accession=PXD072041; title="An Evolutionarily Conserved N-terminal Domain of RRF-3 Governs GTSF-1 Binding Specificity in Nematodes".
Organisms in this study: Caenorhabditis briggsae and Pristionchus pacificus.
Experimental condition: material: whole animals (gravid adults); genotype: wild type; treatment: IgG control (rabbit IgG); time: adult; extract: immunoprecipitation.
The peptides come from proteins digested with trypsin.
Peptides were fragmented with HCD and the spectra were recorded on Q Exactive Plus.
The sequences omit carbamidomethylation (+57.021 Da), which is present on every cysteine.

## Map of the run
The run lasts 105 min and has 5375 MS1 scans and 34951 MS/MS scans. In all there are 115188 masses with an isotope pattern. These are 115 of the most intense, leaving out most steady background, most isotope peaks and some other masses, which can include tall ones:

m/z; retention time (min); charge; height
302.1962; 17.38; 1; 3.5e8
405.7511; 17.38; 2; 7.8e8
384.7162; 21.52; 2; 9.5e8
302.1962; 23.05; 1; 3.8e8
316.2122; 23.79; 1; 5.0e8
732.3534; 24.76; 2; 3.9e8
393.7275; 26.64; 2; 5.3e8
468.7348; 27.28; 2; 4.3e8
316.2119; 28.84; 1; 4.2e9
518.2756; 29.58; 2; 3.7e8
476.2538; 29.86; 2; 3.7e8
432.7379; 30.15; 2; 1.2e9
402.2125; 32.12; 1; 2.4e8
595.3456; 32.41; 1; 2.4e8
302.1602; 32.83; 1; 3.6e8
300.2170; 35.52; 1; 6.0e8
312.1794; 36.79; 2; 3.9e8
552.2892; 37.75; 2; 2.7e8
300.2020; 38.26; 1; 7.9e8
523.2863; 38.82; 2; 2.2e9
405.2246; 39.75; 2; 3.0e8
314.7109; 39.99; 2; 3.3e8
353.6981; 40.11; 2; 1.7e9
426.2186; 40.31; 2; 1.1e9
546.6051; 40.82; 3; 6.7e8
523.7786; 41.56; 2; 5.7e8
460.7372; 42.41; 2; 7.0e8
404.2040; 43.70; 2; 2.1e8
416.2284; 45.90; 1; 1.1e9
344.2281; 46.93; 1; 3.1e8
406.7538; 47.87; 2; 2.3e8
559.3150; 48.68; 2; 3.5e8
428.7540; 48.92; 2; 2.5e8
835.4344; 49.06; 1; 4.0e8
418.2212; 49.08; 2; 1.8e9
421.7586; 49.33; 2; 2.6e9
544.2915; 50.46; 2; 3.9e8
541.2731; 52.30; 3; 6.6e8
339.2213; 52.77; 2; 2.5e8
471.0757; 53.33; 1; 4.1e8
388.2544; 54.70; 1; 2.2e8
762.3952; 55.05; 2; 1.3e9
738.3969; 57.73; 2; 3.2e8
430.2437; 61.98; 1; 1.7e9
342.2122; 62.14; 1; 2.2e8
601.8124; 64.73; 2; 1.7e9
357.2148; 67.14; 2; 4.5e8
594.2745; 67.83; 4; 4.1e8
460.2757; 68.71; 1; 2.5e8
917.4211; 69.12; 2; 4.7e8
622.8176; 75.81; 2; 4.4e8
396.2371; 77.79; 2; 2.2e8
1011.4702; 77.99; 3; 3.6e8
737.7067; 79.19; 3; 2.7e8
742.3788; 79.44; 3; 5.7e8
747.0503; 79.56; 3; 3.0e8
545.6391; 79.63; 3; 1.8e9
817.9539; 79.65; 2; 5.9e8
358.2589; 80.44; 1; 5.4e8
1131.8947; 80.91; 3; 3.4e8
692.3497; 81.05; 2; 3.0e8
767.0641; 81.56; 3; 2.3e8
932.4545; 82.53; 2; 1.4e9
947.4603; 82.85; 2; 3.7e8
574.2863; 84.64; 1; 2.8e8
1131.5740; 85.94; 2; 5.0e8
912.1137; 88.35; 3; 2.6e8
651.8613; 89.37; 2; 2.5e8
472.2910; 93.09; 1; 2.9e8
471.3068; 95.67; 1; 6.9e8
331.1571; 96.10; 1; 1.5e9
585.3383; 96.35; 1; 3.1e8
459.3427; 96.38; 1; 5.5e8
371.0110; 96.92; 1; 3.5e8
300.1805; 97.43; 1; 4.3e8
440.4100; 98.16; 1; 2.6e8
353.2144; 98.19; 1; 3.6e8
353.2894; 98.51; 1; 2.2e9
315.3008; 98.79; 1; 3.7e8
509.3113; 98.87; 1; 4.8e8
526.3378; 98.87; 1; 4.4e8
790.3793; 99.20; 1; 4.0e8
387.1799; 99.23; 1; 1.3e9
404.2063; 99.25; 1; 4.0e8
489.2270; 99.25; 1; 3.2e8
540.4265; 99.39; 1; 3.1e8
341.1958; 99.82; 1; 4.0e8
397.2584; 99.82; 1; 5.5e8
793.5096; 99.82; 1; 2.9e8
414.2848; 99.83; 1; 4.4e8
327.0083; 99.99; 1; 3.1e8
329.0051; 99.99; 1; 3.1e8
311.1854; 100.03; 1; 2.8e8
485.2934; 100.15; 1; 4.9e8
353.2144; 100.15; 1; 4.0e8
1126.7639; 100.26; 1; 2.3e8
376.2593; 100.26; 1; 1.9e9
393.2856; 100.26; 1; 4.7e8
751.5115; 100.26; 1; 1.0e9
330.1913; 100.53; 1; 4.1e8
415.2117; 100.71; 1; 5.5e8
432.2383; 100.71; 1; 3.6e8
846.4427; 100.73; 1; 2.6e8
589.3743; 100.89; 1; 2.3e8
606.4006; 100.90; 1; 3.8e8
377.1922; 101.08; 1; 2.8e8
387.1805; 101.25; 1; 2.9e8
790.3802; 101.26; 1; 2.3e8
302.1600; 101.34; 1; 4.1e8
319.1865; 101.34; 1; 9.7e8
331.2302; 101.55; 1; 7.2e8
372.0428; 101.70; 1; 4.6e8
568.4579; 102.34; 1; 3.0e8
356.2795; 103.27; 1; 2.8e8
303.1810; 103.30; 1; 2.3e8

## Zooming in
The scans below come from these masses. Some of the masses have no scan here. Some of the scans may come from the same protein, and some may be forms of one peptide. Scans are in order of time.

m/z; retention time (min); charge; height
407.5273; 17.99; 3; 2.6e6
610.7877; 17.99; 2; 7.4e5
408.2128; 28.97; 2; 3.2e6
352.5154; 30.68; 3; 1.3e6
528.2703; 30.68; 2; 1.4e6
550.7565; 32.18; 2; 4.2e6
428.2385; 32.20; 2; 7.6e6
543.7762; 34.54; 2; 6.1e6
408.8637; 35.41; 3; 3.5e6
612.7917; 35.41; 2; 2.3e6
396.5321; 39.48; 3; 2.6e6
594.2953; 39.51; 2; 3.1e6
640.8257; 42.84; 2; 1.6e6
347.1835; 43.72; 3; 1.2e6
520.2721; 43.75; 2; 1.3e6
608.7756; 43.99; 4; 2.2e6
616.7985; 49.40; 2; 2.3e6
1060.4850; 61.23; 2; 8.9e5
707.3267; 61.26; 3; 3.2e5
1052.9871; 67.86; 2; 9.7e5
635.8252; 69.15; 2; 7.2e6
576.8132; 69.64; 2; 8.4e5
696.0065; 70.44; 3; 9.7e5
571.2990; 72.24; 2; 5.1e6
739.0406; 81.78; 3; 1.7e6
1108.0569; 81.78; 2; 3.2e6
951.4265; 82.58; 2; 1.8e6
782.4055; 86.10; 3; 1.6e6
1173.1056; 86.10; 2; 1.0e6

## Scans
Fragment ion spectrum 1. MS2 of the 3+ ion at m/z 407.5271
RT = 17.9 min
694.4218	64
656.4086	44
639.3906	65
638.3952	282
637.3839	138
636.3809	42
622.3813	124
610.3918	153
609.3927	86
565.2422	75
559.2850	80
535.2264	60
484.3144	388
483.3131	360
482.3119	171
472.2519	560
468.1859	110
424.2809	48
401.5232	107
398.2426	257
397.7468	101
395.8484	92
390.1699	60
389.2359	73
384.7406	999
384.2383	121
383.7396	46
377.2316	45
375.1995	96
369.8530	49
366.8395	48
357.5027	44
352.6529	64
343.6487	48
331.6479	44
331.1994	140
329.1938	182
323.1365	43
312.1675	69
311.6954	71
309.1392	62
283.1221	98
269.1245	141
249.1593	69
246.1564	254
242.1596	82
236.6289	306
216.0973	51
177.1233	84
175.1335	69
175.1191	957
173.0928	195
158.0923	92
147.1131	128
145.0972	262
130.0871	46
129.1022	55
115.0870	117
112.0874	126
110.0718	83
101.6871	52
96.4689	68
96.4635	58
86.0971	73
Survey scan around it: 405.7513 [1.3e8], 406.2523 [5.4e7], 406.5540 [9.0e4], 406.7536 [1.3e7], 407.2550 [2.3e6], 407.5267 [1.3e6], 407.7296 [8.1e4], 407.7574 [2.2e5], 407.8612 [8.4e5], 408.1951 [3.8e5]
Candidate: NEHSPPSPEAR (secure)
Annotated peaks:
mz,ion
175.12,y1
246.16,y2
375.20,y3
472.25,y4
236.63,y4^2
559.29,y5
468.19,b4
565.24,b5
283.12,b5^2
331.65,b6^2
158.09,y1-NH3
323.14,b6-NH3^2
216.10,a2
401.52,precursor-H2O^3
110.07,Imm-H
112.09,Imm-R-NH3

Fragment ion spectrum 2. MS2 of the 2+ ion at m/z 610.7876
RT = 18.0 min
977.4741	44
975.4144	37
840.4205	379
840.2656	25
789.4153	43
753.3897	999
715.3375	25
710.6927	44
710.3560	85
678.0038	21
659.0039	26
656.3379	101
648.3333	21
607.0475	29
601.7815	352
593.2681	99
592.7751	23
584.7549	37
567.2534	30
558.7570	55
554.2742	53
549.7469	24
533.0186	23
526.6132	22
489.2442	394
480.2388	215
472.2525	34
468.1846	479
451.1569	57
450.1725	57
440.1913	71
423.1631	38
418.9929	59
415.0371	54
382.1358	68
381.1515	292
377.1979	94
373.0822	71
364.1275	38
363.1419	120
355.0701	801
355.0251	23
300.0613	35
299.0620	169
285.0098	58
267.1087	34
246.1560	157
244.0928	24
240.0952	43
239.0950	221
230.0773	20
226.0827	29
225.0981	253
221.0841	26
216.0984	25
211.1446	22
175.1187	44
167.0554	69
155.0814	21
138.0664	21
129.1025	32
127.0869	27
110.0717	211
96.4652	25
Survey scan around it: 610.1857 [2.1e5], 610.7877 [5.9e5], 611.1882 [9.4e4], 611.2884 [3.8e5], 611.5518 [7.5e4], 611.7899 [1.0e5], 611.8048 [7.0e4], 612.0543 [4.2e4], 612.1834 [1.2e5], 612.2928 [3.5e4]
Same neutral mass as scan 1, at another charge and at about the same time. Recurring here: scan 1's b4, y1, y2 and y4.
Candidate: NEHSPPSPEAR (secure)
Annotated peaks:
mz,ion
175.12,y1
246.16,y2
472.25,y4
656.34,y6
753.39,y7
377.20,y7^2
840.42,y8
977.47,y9
489.24,y9^2
244.09,b2
381.15,b3
468.18,b4
975.41,b9
480.24,y9-H2O^2
226.08,b2-H2O
363.14,b3-H2O
364.13,b3-NH3
450.17,b4-H2O
451.16,b4-NH3
216.10,a2
440.19,a4
601.78,precursor-H2O^2
225.10,internal HS
267.11,internal EH
110.07,Imm-H

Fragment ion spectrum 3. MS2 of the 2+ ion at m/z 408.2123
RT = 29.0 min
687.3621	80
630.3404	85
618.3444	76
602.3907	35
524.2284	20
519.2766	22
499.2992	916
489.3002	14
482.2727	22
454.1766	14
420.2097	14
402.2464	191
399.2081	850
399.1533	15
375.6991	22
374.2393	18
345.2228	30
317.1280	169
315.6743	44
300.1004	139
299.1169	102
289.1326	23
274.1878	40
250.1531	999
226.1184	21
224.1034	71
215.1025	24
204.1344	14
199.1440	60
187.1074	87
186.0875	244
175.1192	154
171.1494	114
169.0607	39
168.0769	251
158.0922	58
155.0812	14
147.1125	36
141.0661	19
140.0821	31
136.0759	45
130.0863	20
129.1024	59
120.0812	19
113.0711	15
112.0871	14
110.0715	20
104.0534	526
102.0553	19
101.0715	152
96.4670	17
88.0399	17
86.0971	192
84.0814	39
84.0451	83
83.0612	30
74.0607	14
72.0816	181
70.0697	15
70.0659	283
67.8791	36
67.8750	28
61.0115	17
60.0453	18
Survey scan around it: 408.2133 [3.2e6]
Candidate: QGMPGAVR (secure)
Annotated peaks:
mz,ion
175.12,y1
274.19,y2
345.22,y3
402.25,y4
499.30,y5
250.15,y5^2
630.34,y6
315.67,y6^2
687.36,y7
186.09,b2
317.13,b3
482.27,y5-NH3
168.08,b2-H2O
169.06,b2-NH3
299.12,b3-H2O
300.10,b3-NH3
454.18,b5-NH3
524.23,b6-H2O
101.07,a1
158.09,a2
289.13,a3
399.21,precursor-H2O^2
155.08,internal PG
226.12,internal PGA
70.07,Imm-P
72.08,Imm-V
84.05,Imm-Q-NH3
104.05,Imm-M
112.09,Imm-R-NH3

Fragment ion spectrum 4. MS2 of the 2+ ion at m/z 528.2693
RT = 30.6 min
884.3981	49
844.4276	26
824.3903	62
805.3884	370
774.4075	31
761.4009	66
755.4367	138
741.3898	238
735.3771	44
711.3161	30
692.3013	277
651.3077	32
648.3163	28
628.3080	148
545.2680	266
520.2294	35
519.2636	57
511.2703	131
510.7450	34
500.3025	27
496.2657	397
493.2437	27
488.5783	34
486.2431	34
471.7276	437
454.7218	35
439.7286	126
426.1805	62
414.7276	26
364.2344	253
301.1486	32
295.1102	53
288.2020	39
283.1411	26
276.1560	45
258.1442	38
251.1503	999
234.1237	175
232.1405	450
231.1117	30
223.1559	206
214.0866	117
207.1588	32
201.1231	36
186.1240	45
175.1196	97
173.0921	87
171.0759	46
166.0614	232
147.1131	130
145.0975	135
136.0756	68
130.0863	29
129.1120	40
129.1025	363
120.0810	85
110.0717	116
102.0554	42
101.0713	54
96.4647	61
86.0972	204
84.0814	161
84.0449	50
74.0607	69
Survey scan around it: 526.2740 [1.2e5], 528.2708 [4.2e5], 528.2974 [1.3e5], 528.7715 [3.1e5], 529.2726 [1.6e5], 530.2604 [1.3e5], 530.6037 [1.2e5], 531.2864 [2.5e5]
Candidate: LHIM[+15.9949]PTDGR (secure)
Annotated peaks:
mz,ion
175.12,y1
232.14,y2
545.27,y5
692.30,y6
805.39,y7
471.73,y8^2
251.15,b2
364.23,b3
511.27,b4
824.39,b7
628.31,y6-CH4SO
741.39,y7-CH4SO
439.73,y8-CH4SO^2
223.16,a2
519.26,precursor-H2O^2
74.06,Imm-T
86.10,Imm-L/I
110.07,Imm-H
129.11,Imm-R

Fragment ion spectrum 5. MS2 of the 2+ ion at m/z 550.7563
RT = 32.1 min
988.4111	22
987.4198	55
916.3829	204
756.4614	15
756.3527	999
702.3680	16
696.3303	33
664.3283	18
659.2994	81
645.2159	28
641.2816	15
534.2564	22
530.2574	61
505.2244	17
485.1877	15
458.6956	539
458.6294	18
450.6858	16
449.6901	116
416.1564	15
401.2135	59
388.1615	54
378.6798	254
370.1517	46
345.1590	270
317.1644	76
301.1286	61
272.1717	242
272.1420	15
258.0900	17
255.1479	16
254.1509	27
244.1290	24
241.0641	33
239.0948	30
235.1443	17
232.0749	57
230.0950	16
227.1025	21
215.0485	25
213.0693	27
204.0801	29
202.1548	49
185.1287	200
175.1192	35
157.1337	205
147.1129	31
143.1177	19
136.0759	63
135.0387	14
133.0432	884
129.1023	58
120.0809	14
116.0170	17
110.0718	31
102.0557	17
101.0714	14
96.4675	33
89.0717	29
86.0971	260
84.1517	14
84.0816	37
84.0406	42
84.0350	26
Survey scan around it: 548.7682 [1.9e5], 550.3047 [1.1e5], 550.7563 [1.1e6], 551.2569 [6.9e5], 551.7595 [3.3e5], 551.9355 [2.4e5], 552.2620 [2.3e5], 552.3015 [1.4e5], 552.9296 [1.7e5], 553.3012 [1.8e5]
Candidate: LACPEEEPR (secure)
Annotated peaks:
mz,ion
175.12,y1
272.17,y2
401.21,y3
530.26,y4
659.30,y5
756.35,y6
378.68,y6^2
916.38,y7
458.70,y7^2
987.42,y8
185.13,b2
345.16,b3
255.15,y2-NH3
449.69,y7-H2O^2
157.13,a2
317.16,a3
204.08,internal AC-CO
227.10,internal PE
230.10,internal CP-CO
232.07,internal AC
258.09,internal CP
485.19,internal PEEE
86.10,Imm-L/I
102.06,Imm-E
133.04,Imm-C(cam)

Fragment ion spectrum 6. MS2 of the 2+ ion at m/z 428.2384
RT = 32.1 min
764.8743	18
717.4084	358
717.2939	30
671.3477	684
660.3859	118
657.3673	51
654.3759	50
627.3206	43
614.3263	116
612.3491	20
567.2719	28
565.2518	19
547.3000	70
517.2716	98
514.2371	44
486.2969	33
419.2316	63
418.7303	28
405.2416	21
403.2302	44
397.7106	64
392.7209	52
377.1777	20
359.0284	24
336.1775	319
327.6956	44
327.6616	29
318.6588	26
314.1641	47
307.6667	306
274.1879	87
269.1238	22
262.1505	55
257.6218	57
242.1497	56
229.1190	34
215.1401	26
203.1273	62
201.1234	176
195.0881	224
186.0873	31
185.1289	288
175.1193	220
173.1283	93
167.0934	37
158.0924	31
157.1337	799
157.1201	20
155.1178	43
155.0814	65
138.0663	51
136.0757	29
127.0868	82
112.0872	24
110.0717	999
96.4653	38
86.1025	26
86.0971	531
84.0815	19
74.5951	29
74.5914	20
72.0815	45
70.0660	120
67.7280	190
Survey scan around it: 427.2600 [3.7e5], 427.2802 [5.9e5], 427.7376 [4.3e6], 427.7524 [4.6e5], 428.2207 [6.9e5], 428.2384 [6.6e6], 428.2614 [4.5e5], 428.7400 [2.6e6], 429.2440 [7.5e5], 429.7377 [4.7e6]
Candidate: ALGPNEVR (secure)
Annotated peaks:
mz,ion
175.12,y1
274.19,y2
403.23,y3
517.27,y4
614.33,y5
307.67,y5^2
671.35,y6
336.18,y6^2
392.72,y7^2
185.13,b2
242.15,b3
158.09,y1-NH3
327.66,y6-NH3^2
157.13,a2
419.23,precursor-H2O^2
127.09,internal GP-CO
155.08,internal GP
201.12,internal EV-CO
229.12,internal EV
269.12,internal GPN
70.07,Imm-P
72.08,Imm-V
86.10,Imm-L/I
112.09,Imm-R-NH3

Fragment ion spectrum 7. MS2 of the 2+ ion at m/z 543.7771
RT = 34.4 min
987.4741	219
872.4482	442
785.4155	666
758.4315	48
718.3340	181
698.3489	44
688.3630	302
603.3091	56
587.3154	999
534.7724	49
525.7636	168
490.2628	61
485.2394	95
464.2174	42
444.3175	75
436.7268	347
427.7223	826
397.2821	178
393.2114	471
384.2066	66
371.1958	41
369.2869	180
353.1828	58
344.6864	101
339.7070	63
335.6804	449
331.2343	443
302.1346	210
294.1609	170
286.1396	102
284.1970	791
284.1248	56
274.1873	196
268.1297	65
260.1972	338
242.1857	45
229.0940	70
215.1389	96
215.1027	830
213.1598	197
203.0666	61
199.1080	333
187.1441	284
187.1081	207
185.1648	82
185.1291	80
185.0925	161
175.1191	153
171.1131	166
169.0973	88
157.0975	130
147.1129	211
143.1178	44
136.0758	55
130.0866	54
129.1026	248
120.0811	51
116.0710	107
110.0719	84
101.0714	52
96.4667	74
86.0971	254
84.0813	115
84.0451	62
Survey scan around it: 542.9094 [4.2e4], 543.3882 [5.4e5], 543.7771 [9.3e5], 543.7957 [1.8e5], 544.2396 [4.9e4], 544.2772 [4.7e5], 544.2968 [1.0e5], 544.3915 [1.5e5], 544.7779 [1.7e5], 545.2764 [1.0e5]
Candidate: VDSPTPSEVR (secure)
Annotated peaks:
mz,ion
175.12,y1
274.19,y2
490.26,y4
587.32,y5
294.16,y5^2
688.36,y6
344.69,y6^2
785.42,y7
393.21,y7^2
872.45,y8
436.73,y8^2
987.47,y9
215.10,b2
302.13,b3
335.68,y6-H2O^2
384.21,y7-H2O^2
427.72,y8-H2O^2
485.24,y9-H2O^2
284.12,b3-H2O
187.11,a2
534.77,precursor-H2O^2
157.10,internal SP-CO
171.11,internal PT-CO
185.09,internal SP
199.11,internal PT
203.07,internal DS
268.13,internal SPT-H2O
286.14,internal SPT
84.05,Imm-E-H2O

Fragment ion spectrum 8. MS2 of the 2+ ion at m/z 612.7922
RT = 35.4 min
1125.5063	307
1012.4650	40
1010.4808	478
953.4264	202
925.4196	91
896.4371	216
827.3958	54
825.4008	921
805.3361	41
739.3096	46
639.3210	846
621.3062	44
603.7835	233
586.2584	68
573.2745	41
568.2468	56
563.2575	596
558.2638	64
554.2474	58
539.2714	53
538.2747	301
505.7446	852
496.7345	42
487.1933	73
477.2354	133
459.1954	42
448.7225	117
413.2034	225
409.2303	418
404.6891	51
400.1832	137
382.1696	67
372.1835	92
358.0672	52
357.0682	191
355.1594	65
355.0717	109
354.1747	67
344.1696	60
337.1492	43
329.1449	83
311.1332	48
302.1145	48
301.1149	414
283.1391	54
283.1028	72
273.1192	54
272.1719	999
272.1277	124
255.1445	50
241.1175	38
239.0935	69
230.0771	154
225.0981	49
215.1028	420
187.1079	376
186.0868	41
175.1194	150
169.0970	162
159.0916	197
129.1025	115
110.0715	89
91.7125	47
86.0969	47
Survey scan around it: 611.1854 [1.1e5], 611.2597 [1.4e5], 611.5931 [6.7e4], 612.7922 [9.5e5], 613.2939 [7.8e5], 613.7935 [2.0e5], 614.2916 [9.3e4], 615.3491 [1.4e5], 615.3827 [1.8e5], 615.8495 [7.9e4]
Candidate: VDGGAWTEHPR (secure)
Annotated peaks:
mz,ion
175.12,y1
272.17,y2
409.23,y3
538.27,y4
639.32,y5
825.40,y6
413.20,y6^2
896.44,y7
448.72,y7^2
477.24,y8^2
1010.48,y9
505.74,y9^2
1125.51,y10
563.26,y10^2
215.10,b2
272.13,b3
329.14,b4
400.18,b5
586.26,b6
255.14,y2-NH3
621.31,y5-H2O
404.69,y6-NH3^2
496.73,y9-H2O^2
554.25,y10-H2O^2
311.13,b4-H2O
382.17,b5-H2O
568.25,b6-H2O
187.11,a2
558.26,a6
603.78,precursor-H2O^2
186.09,internal GGA
230.08,internal DGG
301.11,internal DGGA
110.07,Imm-H
159.09,Imm-W

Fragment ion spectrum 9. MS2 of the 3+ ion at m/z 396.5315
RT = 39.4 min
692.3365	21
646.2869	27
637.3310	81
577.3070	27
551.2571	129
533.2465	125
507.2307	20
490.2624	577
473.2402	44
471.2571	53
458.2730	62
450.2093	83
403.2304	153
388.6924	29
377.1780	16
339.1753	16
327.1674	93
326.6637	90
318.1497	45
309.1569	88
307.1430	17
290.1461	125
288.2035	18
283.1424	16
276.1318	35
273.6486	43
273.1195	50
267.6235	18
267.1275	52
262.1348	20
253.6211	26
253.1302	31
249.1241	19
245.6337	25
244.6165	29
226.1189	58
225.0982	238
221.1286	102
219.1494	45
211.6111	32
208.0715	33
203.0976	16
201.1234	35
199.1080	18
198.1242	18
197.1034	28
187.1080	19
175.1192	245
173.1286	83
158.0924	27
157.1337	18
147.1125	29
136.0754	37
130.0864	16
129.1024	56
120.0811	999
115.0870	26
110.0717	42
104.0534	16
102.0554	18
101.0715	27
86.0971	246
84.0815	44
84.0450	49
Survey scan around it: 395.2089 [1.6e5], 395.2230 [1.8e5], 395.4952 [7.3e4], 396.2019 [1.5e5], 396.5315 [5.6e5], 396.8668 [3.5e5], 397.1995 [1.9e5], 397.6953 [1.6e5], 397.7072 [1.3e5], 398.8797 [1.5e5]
Candidate: SHPQTFSLDR (secure)
Annotated peaks:
mz,ion
175.12,y1
290.15,y2
403.23,y3
490.26,y4
245.63,y4^2
637.33,y5
225.10,b2
450.21,b4
551.26,b5
276.13,b5^2
158.09,y1-NH3
273.12,y2-NH3
473.24,y4-NH3
533.25,b5-H2O
267.13,b5-H2O^2
197.10,a2
173.13,internal SL-CO
198.12,internal PQ-CO
201.12,internal SL
221.13,internal TF-CO
226.12,internal PQ
249.12,internal TF
309.16,internal PQT-H2O
327.17,internal PQT
84.05,Imm-Q-NH3
86.10,Imm-L/I
101.07,Imm-Q
110.07,Imm-H
120.08,Imm-F

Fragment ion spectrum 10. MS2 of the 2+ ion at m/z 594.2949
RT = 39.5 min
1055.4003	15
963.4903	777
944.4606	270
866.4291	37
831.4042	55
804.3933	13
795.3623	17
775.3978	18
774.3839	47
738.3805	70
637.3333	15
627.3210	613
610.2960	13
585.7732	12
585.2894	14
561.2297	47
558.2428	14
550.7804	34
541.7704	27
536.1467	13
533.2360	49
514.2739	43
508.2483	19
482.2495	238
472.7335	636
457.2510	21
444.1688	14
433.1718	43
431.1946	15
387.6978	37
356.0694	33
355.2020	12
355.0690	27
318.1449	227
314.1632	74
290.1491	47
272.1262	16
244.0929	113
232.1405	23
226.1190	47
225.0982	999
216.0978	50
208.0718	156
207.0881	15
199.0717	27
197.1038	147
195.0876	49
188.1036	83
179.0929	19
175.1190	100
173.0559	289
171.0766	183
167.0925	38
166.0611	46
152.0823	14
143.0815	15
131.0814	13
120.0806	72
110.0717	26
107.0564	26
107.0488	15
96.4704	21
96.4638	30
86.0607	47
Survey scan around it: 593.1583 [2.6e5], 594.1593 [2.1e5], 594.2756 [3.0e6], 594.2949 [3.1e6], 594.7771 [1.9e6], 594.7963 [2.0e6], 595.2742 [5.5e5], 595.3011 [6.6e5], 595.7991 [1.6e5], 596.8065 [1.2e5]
The same neutral mass as scan 9, in a different charge state and at about the same time. Recurring here: that scan's b2, y1, y2 and y5.
Candidate: SHPQTFSLDR (secure)
Annotated peaks:
mz,ion
175.12,y1
290.15,y2
637.33,y5
738.38,y6
866.43,y7
963.49,y8
482.25,y8^2
550.78,y9^2
225.10,b2
541.77,y9-H2O^2
207.09,b2-H2O
197.10,a2
585.29,precursor-H2O^2
585.77,precursor-NH3^2
226.12,internal PQ
110.07,Imm-H
120.08,Imm-F

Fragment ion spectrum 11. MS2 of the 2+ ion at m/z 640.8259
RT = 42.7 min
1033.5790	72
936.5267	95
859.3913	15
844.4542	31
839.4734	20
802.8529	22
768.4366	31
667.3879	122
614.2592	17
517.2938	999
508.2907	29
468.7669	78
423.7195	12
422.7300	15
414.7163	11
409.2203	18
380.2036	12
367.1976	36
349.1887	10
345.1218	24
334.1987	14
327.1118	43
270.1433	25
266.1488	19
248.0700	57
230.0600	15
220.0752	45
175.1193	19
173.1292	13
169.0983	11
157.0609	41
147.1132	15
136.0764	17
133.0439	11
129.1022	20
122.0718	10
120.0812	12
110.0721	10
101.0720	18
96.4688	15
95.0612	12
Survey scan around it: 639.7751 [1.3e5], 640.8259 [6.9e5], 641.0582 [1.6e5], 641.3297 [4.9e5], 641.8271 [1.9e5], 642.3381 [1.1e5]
Candidate: CSPPATPPQGIR (secure)
Annotated peaks:
mz,ion
175.12,y1
667.39,y6
334.20,y6^2
768.44,y7
839.47,y8
936.53,y9
468.77,y9^2
1033.58,y10
517.29,y10^2
248.07,b2
345.12,b3
614.26,b6
508.29,y10-H2O^2
230.06,b2-H2O
327.11,b3-H2O
133.04,a1
220.08,a2
169.10,internal PA
266.15,internal PPA
270.14,internal PAT
367.20,internal PPAT
101.07,Imm-Q

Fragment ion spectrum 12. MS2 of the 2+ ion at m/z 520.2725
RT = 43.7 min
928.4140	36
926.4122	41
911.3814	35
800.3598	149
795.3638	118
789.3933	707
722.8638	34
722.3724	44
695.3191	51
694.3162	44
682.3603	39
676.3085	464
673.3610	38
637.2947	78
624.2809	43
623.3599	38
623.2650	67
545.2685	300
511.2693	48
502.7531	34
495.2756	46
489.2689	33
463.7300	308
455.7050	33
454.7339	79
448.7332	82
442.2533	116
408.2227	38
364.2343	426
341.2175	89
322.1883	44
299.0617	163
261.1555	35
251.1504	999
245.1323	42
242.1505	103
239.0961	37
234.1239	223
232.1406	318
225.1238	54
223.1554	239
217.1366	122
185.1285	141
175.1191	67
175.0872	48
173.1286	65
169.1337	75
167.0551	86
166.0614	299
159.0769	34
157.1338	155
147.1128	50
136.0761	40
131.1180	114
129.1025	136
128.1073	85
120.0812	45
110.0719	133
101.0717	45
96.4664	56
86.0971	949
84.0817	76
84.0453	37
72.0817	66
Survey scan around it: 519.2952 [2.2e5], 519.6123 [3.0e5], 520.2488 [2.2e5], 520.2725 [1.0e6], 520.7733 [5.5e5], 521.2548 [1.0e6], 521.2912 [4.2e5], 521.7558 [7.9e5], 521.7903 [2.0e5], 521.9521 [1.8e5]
Against scan 4, this peptide measures about 15.99 Da lighter. Shared peaks include scan 4's b2, b3, y1, y2 and y5. Moved by the same mass, divided by the ion's charge: that scan's b4 to 495.28, y6 to 676.31, y7 to 789.39, y8^2 to 463.73.
Candidate: LHIMPTDGR (secure)
Annotated peaks:
mz,ion
175.12,y1
232.14,y2
545.27,y5
676.31,y6
789.39,y7
463.73,y8^2
251.15,b2
364.23,b3
495.28,b4
223.16,a2
511.27,precursor-H2O^2
217.14,internal IM-CO
245.13,internal IM
86.10,Imm-L/I
110.07,Imm-H

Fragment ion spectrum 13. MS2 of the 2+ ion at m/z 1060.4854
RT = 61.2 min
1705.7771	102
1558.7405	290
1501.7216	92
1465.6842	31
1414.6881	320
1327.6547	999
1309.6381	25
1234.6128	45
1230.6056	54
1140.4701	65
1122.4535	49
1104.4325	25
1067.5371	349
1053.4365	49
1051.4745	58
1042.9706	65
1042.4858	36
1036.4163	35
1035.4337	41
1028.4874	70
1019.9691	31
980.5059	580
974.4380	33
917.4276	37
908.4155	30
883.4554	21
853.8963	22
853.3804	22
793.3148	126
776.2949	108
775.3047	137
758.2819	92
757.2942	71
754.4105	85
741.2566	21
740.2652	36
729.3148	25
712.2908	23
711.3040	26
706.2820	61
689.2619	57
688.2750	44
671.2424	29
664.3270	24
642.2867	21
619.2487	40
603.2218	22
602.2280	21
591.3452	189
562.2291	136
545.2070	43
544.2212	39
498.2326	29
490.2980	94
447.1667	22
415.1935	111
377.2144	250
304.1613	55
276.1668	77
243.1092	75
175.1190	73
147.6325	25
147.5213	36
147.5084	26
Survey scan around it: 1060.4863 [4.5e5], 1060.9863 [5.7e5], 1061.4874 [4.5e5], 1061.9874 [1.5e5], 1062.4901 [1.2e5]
Candidate: ATNQM[+15.9949]GSSPYSPEYTITTR (secure)
Annotated peaks:
mz,ion
175.12,y1
276.17,y2
377.21,y3
490.30,y4
591.35,y5
754.41,y6
883.46,y7
980.51,y8
1067.54,y9
1230.61,y10
1327.65,y11
664.33,y11^2
1414.69,y12
1501.72,y13
1558.74,y14
1705.78,y15
917.43,y16^2
974.44,y17^2
415.19,b4
562.23,b5
619.25,b6
706.28,b7
793.31,b8
1053.44,b10
1140.47,b11
1309.64,y11-H2O
908.42,y16-H2O^2
498.23,b5-CH4SO
544.22,b5-H2O
545.21,b5-NH3
602.23,b6-NH3
642.29,b7-CH4SO
688.28,b7-H2O
689.26,b7-NH3
729.31,b8-CH4SO
775.30,b8-H2O
776.29,b8-NH3
1122.45,b11-H2O
1028.49,precursor-CH4SO^2
1051.47,precursor-H2O^2
243.11,internal NQ
447.17,internal NQM[+15.9949]G

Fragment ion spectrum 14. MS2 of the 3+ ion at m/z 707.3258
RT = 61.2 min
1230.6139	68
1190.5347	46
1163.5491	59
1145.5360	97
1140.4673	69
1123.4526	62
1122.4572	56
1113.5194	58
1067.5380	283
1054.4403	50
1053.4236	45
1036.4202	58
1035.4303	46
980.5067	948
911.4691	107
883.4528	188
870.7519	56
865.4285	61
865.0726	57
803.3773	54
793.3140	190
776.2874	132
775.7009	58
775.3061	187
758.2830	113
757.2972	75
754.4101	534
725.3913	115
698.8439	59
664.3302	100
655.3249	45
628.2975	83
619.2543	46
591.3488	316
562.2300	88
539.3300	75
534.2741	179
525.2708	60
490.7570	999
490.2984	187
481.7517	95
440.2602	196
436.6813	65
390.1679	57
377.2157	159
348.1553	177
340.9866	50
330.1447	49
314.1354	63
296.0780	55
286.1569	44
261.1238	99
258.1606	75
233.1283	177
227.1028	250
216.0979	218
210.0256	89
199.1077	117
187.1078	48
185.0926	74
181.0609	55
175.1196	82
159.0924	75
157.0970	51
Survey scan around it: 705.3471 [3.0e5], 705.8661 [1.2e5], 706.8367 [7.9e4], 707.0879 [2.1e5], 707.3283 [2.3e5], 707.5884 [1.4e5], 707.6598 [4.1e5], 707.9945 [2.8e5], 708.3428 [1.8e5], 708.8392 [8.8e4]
Same neutral mass as scan 13, at another charge and at about the same time. The peaks in common include scan 13's y4, y5, y6, y7, y8, y9, y10 and y11^2.
Candidate: ATNQM[+15.9949]GSSPYSPEYTITTR (secure)
Annotated peaks:
mz,ion
175.12,y1
377.22,y3
490.30,y4
591.35,y5
754.41,y6
883.45,y7
980.51,y8
490.76,y8^2
1067.54,y9
534.27,y9^2
1230.61,y10
664.33,y11^2
562.23,b5
619.25,b6
793.31,b8
1053.42,b10
1140.47,b11
258.16,y2-H2O
481.75,y8-H2O^2
525.27,y9-H2O^2
655.32,y11-H2O^2
698.84,y12-H2O^2
775.31,b8-H2O
776.29,b8-NH3
1035.43,b10-H2O
1122.46,b11-H2O
157.10,internal SP-CO
185.09,internal SP
199.11,internal PE-CO
216.10,internal TN
227.10,internal PE
233.13,internal PY-CO
261.12,internal PY
314.14,internal SPE
330.14,internal SPY-H2O
348.16,internal SPY
390.17,internal PEY
1123.45,b11-H2O isotope

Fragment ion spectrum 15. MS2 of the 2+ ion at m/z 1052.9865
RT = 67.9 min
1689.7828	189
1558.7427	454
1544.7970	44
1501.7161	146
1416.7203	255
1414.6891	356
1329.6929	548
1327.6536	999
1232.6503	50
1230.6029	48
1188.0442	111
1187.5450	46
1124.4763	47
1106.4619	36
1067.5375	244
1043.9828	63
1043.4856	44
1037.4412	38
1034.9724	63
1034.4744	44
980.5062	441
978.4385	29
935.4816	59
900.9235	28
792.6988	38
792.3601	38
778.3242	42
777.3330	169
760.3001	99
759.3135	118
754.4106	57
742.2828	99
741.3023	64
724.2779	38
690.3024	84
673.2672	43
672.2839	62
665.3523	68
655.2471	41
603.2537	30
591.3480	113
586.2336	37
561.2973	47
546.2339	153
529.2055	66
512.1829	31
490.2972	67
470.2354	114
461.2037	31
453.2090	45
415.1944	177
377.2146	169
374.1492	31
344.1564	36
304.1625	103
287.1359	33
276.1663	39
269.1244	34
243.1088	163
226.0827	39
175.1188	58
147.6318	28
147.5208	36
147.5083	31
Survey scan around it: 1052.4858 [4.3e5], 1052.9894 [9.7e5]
Candidate: ATNQMGSSPYSPEYTITTR with an M+1 precursor (secure)
Annotated peaks:
mz,ion
175.12,y1
276.17,y2
377.21,y3
490.30,y4
591.35,y5
754.41,y6
980.51,y8
1067.54,y9
1230.60,y10
1327.65,y11
1414.69,y12
1501.72,y13
1558.74,y14
1689.78,y15
287.14,b3
415.19,b4
546.23,b5
603.25,b6
1037.44,b10
1124.48,b11
269.12,b3-H2O
529.21,b5-NH3
586.23,b6-NH3
672.28,b7-H2O
673.27,b7-NH3
759.31,b8-H2O
760.30,b8-NH3
1106.46,b11-H2O
1043.49,precursor-H2O^2
1043.98,precursor-NH3^2
243.11,internal NQ
344.16,internal TNQ
374.15,internal NQM

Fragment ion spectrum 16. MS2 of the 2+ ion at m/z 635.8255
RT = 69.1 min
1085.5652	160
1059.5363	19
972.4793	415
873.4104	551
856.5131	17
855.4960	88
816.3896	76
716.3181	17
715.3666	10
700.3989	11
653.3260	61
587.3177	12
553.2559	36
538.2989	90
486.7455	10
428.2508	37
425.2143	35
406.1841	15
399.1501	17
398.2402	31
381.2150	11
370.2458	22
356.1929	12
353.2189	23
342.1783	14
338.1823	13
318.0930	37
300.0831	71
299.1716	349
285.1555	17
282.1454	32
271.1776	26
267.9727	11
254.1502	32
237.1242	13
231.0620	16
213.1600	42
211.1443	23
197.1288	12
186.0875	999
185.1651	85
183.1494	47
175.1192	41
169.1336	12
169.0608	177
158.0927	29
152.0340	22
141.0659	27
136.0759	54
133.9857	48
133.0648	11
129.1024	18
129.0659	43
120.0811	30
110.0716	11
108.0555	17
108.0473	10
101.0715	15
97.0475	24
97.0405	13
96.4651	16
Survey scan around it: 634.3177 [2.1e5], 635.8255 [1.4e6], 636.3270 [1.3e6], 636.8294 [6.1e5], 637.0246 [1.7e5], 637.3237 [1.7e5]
Candidate: GQIVGYDISYR (secure)
Annotated peaks:
mz,ion
175.12,y1
338.18,y2
425.21,y3
538.30,y4
653.33,y5
816.39,y6
873.41,y7
972.48,y8
486.75,y8^2
1085.57,y9
186.09,b2
299.17,b3
398.24,b4
169.06,b2-NH3
282.15,b3-NH3
381.22,b4-NH3
158.09,a2
271.18,a3
370.25,a4
185.17,internal IV-CO
213.16,internal IV
101.07,Imm-Q
136.08,Imm-Y

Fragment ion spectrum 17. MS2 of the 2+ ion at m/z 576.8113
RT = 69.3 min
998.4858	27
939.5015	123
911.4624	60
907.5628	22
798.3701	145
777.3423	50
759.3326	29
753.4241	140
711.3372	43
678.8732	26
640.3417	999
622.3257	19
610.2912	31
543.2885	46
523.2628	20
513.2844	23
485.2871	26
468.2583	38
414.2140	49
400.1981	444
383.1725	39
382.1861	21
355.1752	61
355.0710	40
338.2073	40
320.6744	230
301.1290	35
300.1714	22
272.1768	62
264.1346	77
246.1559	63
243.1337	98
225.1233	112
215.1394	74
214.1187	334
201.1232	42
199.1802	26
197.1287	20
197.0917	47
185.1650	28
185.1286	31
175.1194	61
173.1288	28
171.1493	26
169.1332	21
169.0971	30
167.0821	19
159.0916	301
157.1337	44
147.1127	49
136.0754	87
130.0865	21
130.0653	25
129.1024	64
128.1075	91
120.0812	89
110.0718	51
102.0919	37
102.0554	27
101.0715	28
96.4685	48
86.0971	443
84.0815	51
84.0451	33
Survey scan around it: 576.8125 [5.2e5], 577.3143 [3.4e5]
Candidate: VNWLPPAEAR (secure)
Annotated peaks:
mz,ion
175.12,y1
246.16,y2
543.29,y5
640.34,y6
320.67,y6^2
753.42,y7
939.50,y8
214.12,b2
400.20,b3
513.28,b4
622.33,y6-H2O
197.09,b2-NH3
382.19,b3-H2O
383.17,b3-NH3
485.29,a4
169.10,internal PA
272.18,internal WL-CO
300.17,internal WL
301.13,internal NW
414.21,internal NWL
84.05,Imm-E-H2O
86.10,Imm-L/I
102.06,Imm-E
159.09,Imm-W

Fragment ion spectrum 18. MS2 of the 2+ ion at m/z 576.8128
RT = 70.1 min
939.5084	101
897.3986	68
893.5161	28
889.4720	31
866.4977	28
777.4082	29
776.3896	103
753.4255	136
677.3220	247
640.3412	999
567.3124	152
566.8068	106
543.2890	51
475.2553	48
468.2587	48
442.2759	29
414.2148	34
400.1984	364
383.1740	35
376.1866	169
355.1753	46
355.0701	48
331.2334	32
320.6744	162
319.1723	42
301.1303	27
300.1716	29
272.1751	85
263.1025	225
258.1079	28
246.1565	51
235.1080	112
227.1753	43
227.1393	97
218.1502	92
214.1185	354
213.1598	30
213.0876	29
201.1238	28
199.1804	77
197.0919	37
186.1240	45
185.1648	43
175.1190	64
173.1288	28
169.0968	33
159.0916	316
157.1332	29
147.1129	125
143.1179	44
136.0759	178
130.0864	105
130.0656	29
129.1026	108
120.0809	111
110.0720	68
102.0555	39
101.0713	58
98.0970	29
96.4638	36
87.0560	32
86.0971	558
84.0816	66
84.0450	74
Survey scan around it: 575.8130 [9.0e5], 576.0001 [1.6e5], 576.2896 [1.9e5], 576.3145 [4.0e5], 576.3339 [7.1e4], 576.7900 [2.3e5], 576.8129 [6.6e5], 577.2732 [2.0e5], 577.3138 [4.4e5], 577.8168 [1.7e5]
The same precursor as scan 17. Recurring here: scan 17's b3, y1, y2, y5, y6, y6^2, y7 and y8.
Candidate: VNWLPPAEAR (secure)
Annotated peaks:
mz,ion
175.12,y1
246.16,y2
543.29,y5
640.34,y6
320.67,y6^2
753.43,y7
939.51,y8
214.12,b2
400.20,b3
197.09,b2-NH3
383.17,b3-NH3
186.12,a2
169.10,internal PA
272.18,internal WL-CO
300.17,internal WL
301.13,internal NW
414.21,internal NWL
84.05,Imm-E-H2O
86.10,Imm-L/I
87.06,Imm-N
102.06,Imm-E
159.09,Imm-W

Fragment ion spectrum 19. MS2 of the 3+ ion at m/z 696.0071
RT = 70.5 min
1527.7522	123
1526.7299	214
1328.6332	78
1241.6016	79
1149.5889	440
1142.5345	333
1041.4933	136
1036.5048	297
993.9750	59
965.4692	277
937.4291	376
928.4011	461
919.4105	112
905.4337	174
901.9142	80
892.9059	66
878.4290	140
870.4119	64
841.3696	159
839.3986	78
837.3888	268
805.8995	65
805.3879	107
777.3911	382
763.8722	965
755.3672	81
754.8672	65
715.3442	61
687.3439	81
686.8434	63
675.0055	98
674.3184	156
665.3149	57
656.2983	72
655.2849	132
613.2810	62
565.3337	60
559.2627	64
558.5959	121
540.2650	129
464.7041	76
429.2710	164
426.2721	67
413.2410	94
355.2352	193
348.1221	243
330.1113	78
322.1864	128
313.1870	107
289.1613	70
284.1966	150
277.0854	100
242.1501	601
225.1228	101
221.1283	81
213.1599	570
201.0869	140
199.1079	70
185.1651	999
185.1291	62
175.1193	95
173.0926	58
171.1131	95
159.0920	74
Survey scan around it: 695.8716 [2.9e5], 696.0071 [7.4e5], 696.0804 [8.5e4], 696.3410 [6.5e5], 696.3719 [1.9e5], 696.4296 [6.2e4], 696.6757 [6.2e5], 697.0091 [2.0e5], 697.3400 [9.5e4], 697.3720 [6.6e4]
Candidate: VIAEM[+15.9949]PTSVTISWDNHNR (secure)
Annotated peaks:
mz,ion
175.12,y1
289.16,y2
540.27,y4
655.28,y5
841.37,y6
928.40,y7
464.70,y7^2
1041.49,y8
1142.53,y9
1241.60,y10
1328.63,y11
715.34,y12^2
1526.73,y13
763.87,y13^2
837.39,y14^2
901.91,y15^2
937.43,y16^2
993.98,y17^2
213.16,b2
284.20,b3
413.24,b4
754.87,y13-H2O^2
805.39,y14-CH4SO^2
892.91,y15-H2O^2
905.43,y16-CH4SO^2
185.17,a2
171.11,internal PT-CO
173.09,internal AE-CO
185.13,internal IA
199.11,internal PT
201.09,internal AE
277.09,internal EM[+15.9949]
330.11,internal AEM[+15.9949]-H2O
348.12,internal AEM[+15.9949]
159.09,Imm-W
755.37,y13-H2O^2 isotope

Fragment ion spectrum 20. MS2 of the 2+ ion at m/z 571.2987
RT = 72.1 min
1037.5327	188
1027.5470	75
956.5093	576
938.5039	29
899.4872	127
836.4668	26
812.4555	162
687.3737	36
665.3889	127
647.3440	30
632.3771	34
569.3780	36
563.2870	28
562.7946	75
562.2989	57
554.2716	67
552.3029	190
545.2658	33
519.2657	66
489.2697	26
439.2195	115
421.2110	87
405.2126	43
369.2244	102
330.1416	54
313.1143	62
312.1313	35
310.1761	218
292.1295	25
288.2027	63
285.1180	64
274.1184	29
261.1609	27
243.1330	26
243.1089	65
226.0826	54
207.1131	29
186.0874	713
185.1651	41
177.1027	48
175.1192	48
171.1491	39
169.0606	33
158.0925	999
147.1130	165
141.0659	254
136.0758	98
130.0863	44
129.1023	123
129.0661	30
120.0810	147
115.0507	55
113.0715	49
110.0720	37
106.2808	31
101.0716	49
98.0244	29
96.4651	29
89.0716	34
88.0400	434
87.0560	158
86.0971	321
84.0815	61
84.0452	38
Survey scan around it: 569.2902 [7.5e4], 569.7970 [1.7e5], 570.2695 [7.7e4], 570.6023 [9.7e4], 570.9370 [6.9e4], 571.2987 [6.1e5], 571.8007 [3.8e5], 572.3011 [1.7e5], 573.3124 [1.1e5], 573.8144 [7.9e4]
Candidate: NAGSFIIEYK (secure)
Annotated peaks:
mz,ion
147.11,y1
310.18,y2
439.22,y3
552.30,y4
665.39,y5
812.46,y6
899.49,y7
956.51,y8
1027.55,y9
186.09,b2
243.11,b3
330.14,b4
129.10,y1-H2O
130.09,y1-NH3
421.21,y3-H2O
938.50,y8-H2O
169.06,b2-NH3
226.08,b3-NH3
312.13,b4-H2O
313.11,b4-NH3
87.06,a1
158.09,a2
562.30,precursor-H2O^2
101.07,internal AG-CO
129.07,internal AG
243.13,internal IE
261.16,internal FI
274.12,internal GSF-H2O
292.13,internal GSF
405.21,internal GSFI
84.05,Imm-E-H2O
84.08,Imm-K-NH3
86.10,Imm-L/I
120.08,Imm-F
136.08,Imm-Y

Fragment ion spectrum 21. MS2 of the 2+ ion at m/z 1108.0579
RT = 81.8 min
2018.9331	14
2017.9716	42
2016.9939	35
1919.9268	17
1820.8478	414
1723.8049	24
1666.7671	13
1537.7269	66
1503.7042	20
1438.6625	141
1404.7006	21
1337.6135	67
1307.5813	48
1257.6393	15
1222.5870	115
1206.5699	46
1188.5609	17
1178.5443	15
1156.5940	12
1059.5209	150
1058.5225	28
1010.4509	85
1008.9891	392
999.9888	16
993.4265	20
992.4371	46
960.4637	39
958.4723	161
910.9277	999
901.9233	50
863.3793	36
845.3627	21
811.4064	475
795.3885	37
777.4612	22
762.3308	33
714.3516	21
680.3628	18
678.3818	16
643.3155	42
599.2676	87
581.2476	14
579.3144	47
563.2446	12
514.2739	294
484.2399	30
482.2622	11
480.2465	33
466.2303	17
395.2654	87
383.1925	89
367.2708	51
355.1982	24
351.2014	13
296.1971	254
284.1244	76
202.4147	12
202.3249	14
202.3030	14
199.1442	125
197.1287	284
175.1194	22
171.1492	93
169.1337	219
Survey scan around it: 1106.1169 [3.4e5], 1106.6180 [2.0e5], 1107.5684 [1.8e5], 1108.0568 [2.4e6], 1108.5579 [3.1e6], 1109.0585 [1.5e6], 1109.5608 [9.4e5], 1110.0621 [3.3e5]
Candidate: VVPVPGEVTDYTFPAEPNQR (secure)
Annotated peaks:
mz,ion
175.12,y1
514.27,y4
643.32,y5
714.35,y6
811.41,y7
958.47,y8
1059.52,y9
1222.59,y10
1337.61,y11
1438.66,y12
1537.73,y13
1666.77,y14
1723.80,y15
1820.85,y16
910.93,y16^2
1919.93,y17
960.46,y17^2
1008.99,y18^2
1058.52,y19^2
199.14,b2
296.20,b3
395.27,b4
678.38,b7
1156.59,b11
1257.64,b12
1404.70,b13
901.92,y16-H2O^2
999.99,y18-H2O^2
171.15,a2
367.27,a4
169.13,internal VP-CO
197.13,internal VP
284.12,internal PGE
351.20,internal PVPG
383.19,internal VPGE
480.25,internal PVPGE
484.24,internal PGEVT
579.31,internal PVPGEV
599.27,internal PGEVTD

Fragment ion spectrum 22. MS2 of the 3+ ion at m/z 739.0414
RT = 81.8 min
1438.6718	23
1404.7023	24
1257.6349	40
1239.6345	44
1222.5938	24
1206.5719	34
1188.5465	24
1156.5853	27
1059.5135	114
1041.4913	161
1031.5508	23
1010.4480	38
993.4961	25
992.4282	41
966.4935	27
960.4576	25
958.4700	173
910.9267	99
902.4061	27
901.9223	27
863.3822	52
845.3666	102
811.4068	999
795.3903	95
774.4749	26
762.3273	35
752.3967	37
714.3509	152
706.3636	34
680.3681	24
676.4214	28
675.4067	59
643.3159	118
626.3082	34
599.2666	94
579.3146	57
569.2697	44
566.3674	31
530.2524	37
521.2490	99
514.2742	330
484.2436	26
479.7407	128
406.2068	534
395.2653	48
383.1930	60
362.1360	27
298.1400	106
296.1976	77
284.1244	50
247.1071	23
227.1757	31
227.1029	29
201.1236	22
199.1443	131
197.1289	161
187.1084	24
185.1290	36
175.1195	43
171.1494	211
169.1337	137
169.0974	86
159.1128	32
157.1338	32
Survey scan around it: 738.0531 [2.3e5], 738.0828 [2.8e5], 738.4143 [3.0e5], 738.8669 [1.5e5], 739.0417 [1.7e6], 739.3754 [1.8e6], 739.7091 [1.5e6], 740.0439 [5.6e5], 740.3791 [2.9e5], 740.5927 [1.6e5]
The same neutral mass as scan 21, in a different charge state and at about the same time. The peaks in common include that scan's y6, y7, y8, y9, y10, y12, y16^2 and y17^2.
Candidate: VVPVPGEVTDYTFPAEPNQR (secure)
Annotated peaks:
mz,ion
175.12,y1
514.27,y4
643.32,y5
714.35,y6
811.41,y7
406.21,y7^2
958.47,y8
479.74,y8^2
1059.51,y9
1222.59,y10
1438.67,y12
910.93,y16^2
960.46,y17^2
199.14,b2
296.20,b3
395.27,b4
1156.59,b11
1257.63,b12
1404.70,b13
901.92,y16-H2O^2
902.41,y16-NH3^2
1239.63,b12-H2O
171.15,a2
169.10,internal PA
169.13,internal VP-CO
197.13,internal VP
201.12,internal VT
227.10,internal EP
284.12,internal PGE
298.14,internal PAE
383.19,internal VPGE
484.24,internal PGEVT
579.31,internal PVPGEV
599.27,internal PGEVTD

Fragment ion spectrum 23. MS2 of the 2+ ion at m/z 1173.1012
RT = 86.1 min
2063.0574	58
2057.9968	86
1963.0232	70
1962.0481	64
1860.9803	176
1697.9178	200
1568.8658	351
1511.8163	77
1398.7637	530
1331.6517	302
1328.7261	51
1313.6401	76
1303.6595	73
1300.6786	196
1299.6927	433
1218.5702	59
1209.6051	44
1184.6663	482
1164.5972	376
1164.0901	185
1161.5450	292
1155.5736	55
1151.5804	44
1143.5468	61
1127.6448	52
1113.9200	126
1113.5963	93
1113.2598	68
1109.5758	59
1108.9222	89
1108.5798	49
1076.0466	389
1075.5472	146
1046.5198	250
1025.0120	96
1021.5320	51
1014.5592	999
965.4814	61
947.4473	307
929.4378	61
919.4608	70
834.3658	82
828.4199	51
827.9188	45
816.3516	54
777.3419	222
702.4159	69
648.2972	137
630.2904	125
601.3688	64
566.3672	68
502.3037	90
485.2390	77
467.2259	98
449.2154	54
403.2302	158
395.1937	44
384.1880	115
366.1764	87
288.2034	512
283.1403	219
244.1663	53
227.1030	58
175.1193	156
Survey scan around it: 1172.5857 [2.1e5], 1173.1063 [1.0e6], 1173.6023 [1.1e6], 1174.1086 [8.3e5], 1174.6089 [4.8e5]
Candidate: PGQTTYEGIVDGLPTNTVVDLR (secure)
Annotated peaks:
mz,ion
175.12,y1
288.20,y2
403.23,y3
502.30,y4
601.37,y5
702.42,y6
1014.56,y9
1127.64,y10
1184.67,y11
1299.69,y12
1398.76,y13
1568.87,y15
1697.92,y16
1860.98,y17
2063.06,y19
283.14,b3
384.19,b4
485.24,b5
648.30,b6
777.34,b7
834.37,b8
947.45,b9
1046.52,b10
1161.55,b11
1218.57,b12
1331.65,b13
2058.00,b20
366.18,b4-H2O
467.23,b5-H2O
630.29,b6-H2O
816.35,b8-H2O
929.44,b9-H2O
1313.64,b13-H2O
1303.66,a13
1164.09,precursor-H2O^2
1164.60,precursor-NH3^2

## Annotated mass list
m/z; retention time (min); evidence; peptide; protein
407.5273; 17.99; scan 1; NEHSPPSPEAR; Fibronectin type-III domain-containing protein (A0A8R1UDF7)
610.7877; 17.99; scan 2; NEHSPPSPEAR; Fibronectin type-III domain-containing protein (A0A8R1UDF7)
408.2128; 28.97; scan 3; QGMPGAVR; Fibronectin type-III domain-containing protein (A0A8R1UDF7)
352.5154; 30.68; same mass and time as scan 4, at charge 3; LHIM[+15.9949]PTDGR; Fibronectin type-III domain-containing protein (A0A8R1UDF7)
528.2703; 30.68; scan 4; LHIM[+15.9949]PTDGR; Fibronectin type-III domain-containing protein (A0A8R1UDF7)
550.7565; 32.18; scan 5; LACPEEEPR; Fibronectin type-III domain-containing protein (A0A8R1UDF7)
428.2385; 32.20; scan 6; ALGPNEVR; Fibronectin type-III domain-containing protein (A0A8R1UDF7)
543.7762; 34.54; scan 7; VDSPTPSEVR; Fibronectin type-III domain-containing protein (A0A8R1UDF7)
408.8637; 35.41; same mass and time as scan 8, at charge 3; VDGGAWTEHPR; Fibronectin type-III domain-containing protein (A0A8R1UDF7)
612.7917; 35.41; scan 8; VDGGAWTEHPR; Fibronectin type-III domain-containing protein (A0A8R1UDF7)
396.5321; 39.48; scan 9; SHPQTFSLDR; Fibronectin type-III domain-containing protein (A0A8R1UDF7)
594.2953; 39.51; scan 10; SHPQTFSLDR; Fibronectin type-III domain-containing protein (A0A8R1UDF7)
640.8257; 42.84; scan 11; CSPPATPPQGIR; Fibronectin type-III domain-containing protein (A0A8R1UDF7)
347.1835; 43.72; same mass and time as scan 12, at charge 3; LHIMPTDGR; Fibronectin type-III domain-containing protein (A0A8R1UDF7)
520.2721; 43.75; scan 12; LHIMPTDGR; Fibronectin type-III domain-containing protein (A0A8R1UDF7)
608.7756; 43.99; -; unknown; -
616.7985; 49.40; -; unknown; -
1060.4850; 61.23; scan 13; ATNQM[+15.9949]GSSPYSPEYTITTR; Fibronectin type-III domain-containing protein (A0A8R1UDF7)
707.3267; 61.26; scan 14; ATNQM[+15.9949]GSSPYSPEYTITTR; Fibronectin type-III domain-containing protein (A0A8R1UDF7)
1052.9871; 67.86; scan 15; ATNQMGSSPYSPEYTITTR with an M+1 precursor; Fibronectin type-III domain-containing protein (A0A8R1UDF7)
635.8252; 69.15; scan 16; GQIVGYDISYR; Fibronectin type-III domain-containing protein (A0A8R1UDF7)
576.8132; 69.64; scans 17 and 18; VNWLPPAEAR; Fibronectin type-III domain-containing protein (A0A8R1UDF7)
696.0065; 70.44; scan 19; VIAEM[+15.9949]PTSVTISWDNHNR; Fibronectin type-III domain-containing protein (A0A8R1UDF7)
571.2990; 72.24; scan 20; NAGSFIIEYK; Fibronectin type-III domain-containing protein (A0A8R1UDF7)
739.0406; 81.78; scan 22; VVPVPGEVTDYTFPAEPNQR; Fibronectin type-III domain-containing protein (A0A8R1UDF7)
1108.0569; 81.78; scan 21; VVPVPGEVTDYTFPAEPNQR; Fibronectin type-III domain-containing protein (A0A8R1UDF7)
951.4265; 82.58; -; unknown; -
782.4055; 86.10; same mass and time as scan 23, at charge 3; PGQTTYEGIVDGLPTNTVVDLR; Fibronectin type-III domain-containing protein (A0A8R1UDF7)
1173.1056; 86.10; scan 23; PGQTTYEGIVDGLPTNTVVDLR; Fibronectin type-III domain-containing protein (A0A8R1UDF7)

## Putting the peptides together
- Scans 1, 2, 3, 4, 5, 6, 7, 8, 9, 10, 11, 12, 13, 14, 15, 16, 17, 18, 19, 20, 21, 22 and 23: 16 peptides of Fibronectin type-III domain-containing protein (WBGene00107389, A0A8R1UDF7, Pristionchus pacificus). These scans cover residues 1517-1535, 1587-1625, 1631-1652, 1660-1670, 1675-1696, 1727-1746, 1753-1779, 1785-1813 and 1818-1826 of its 4352 residues.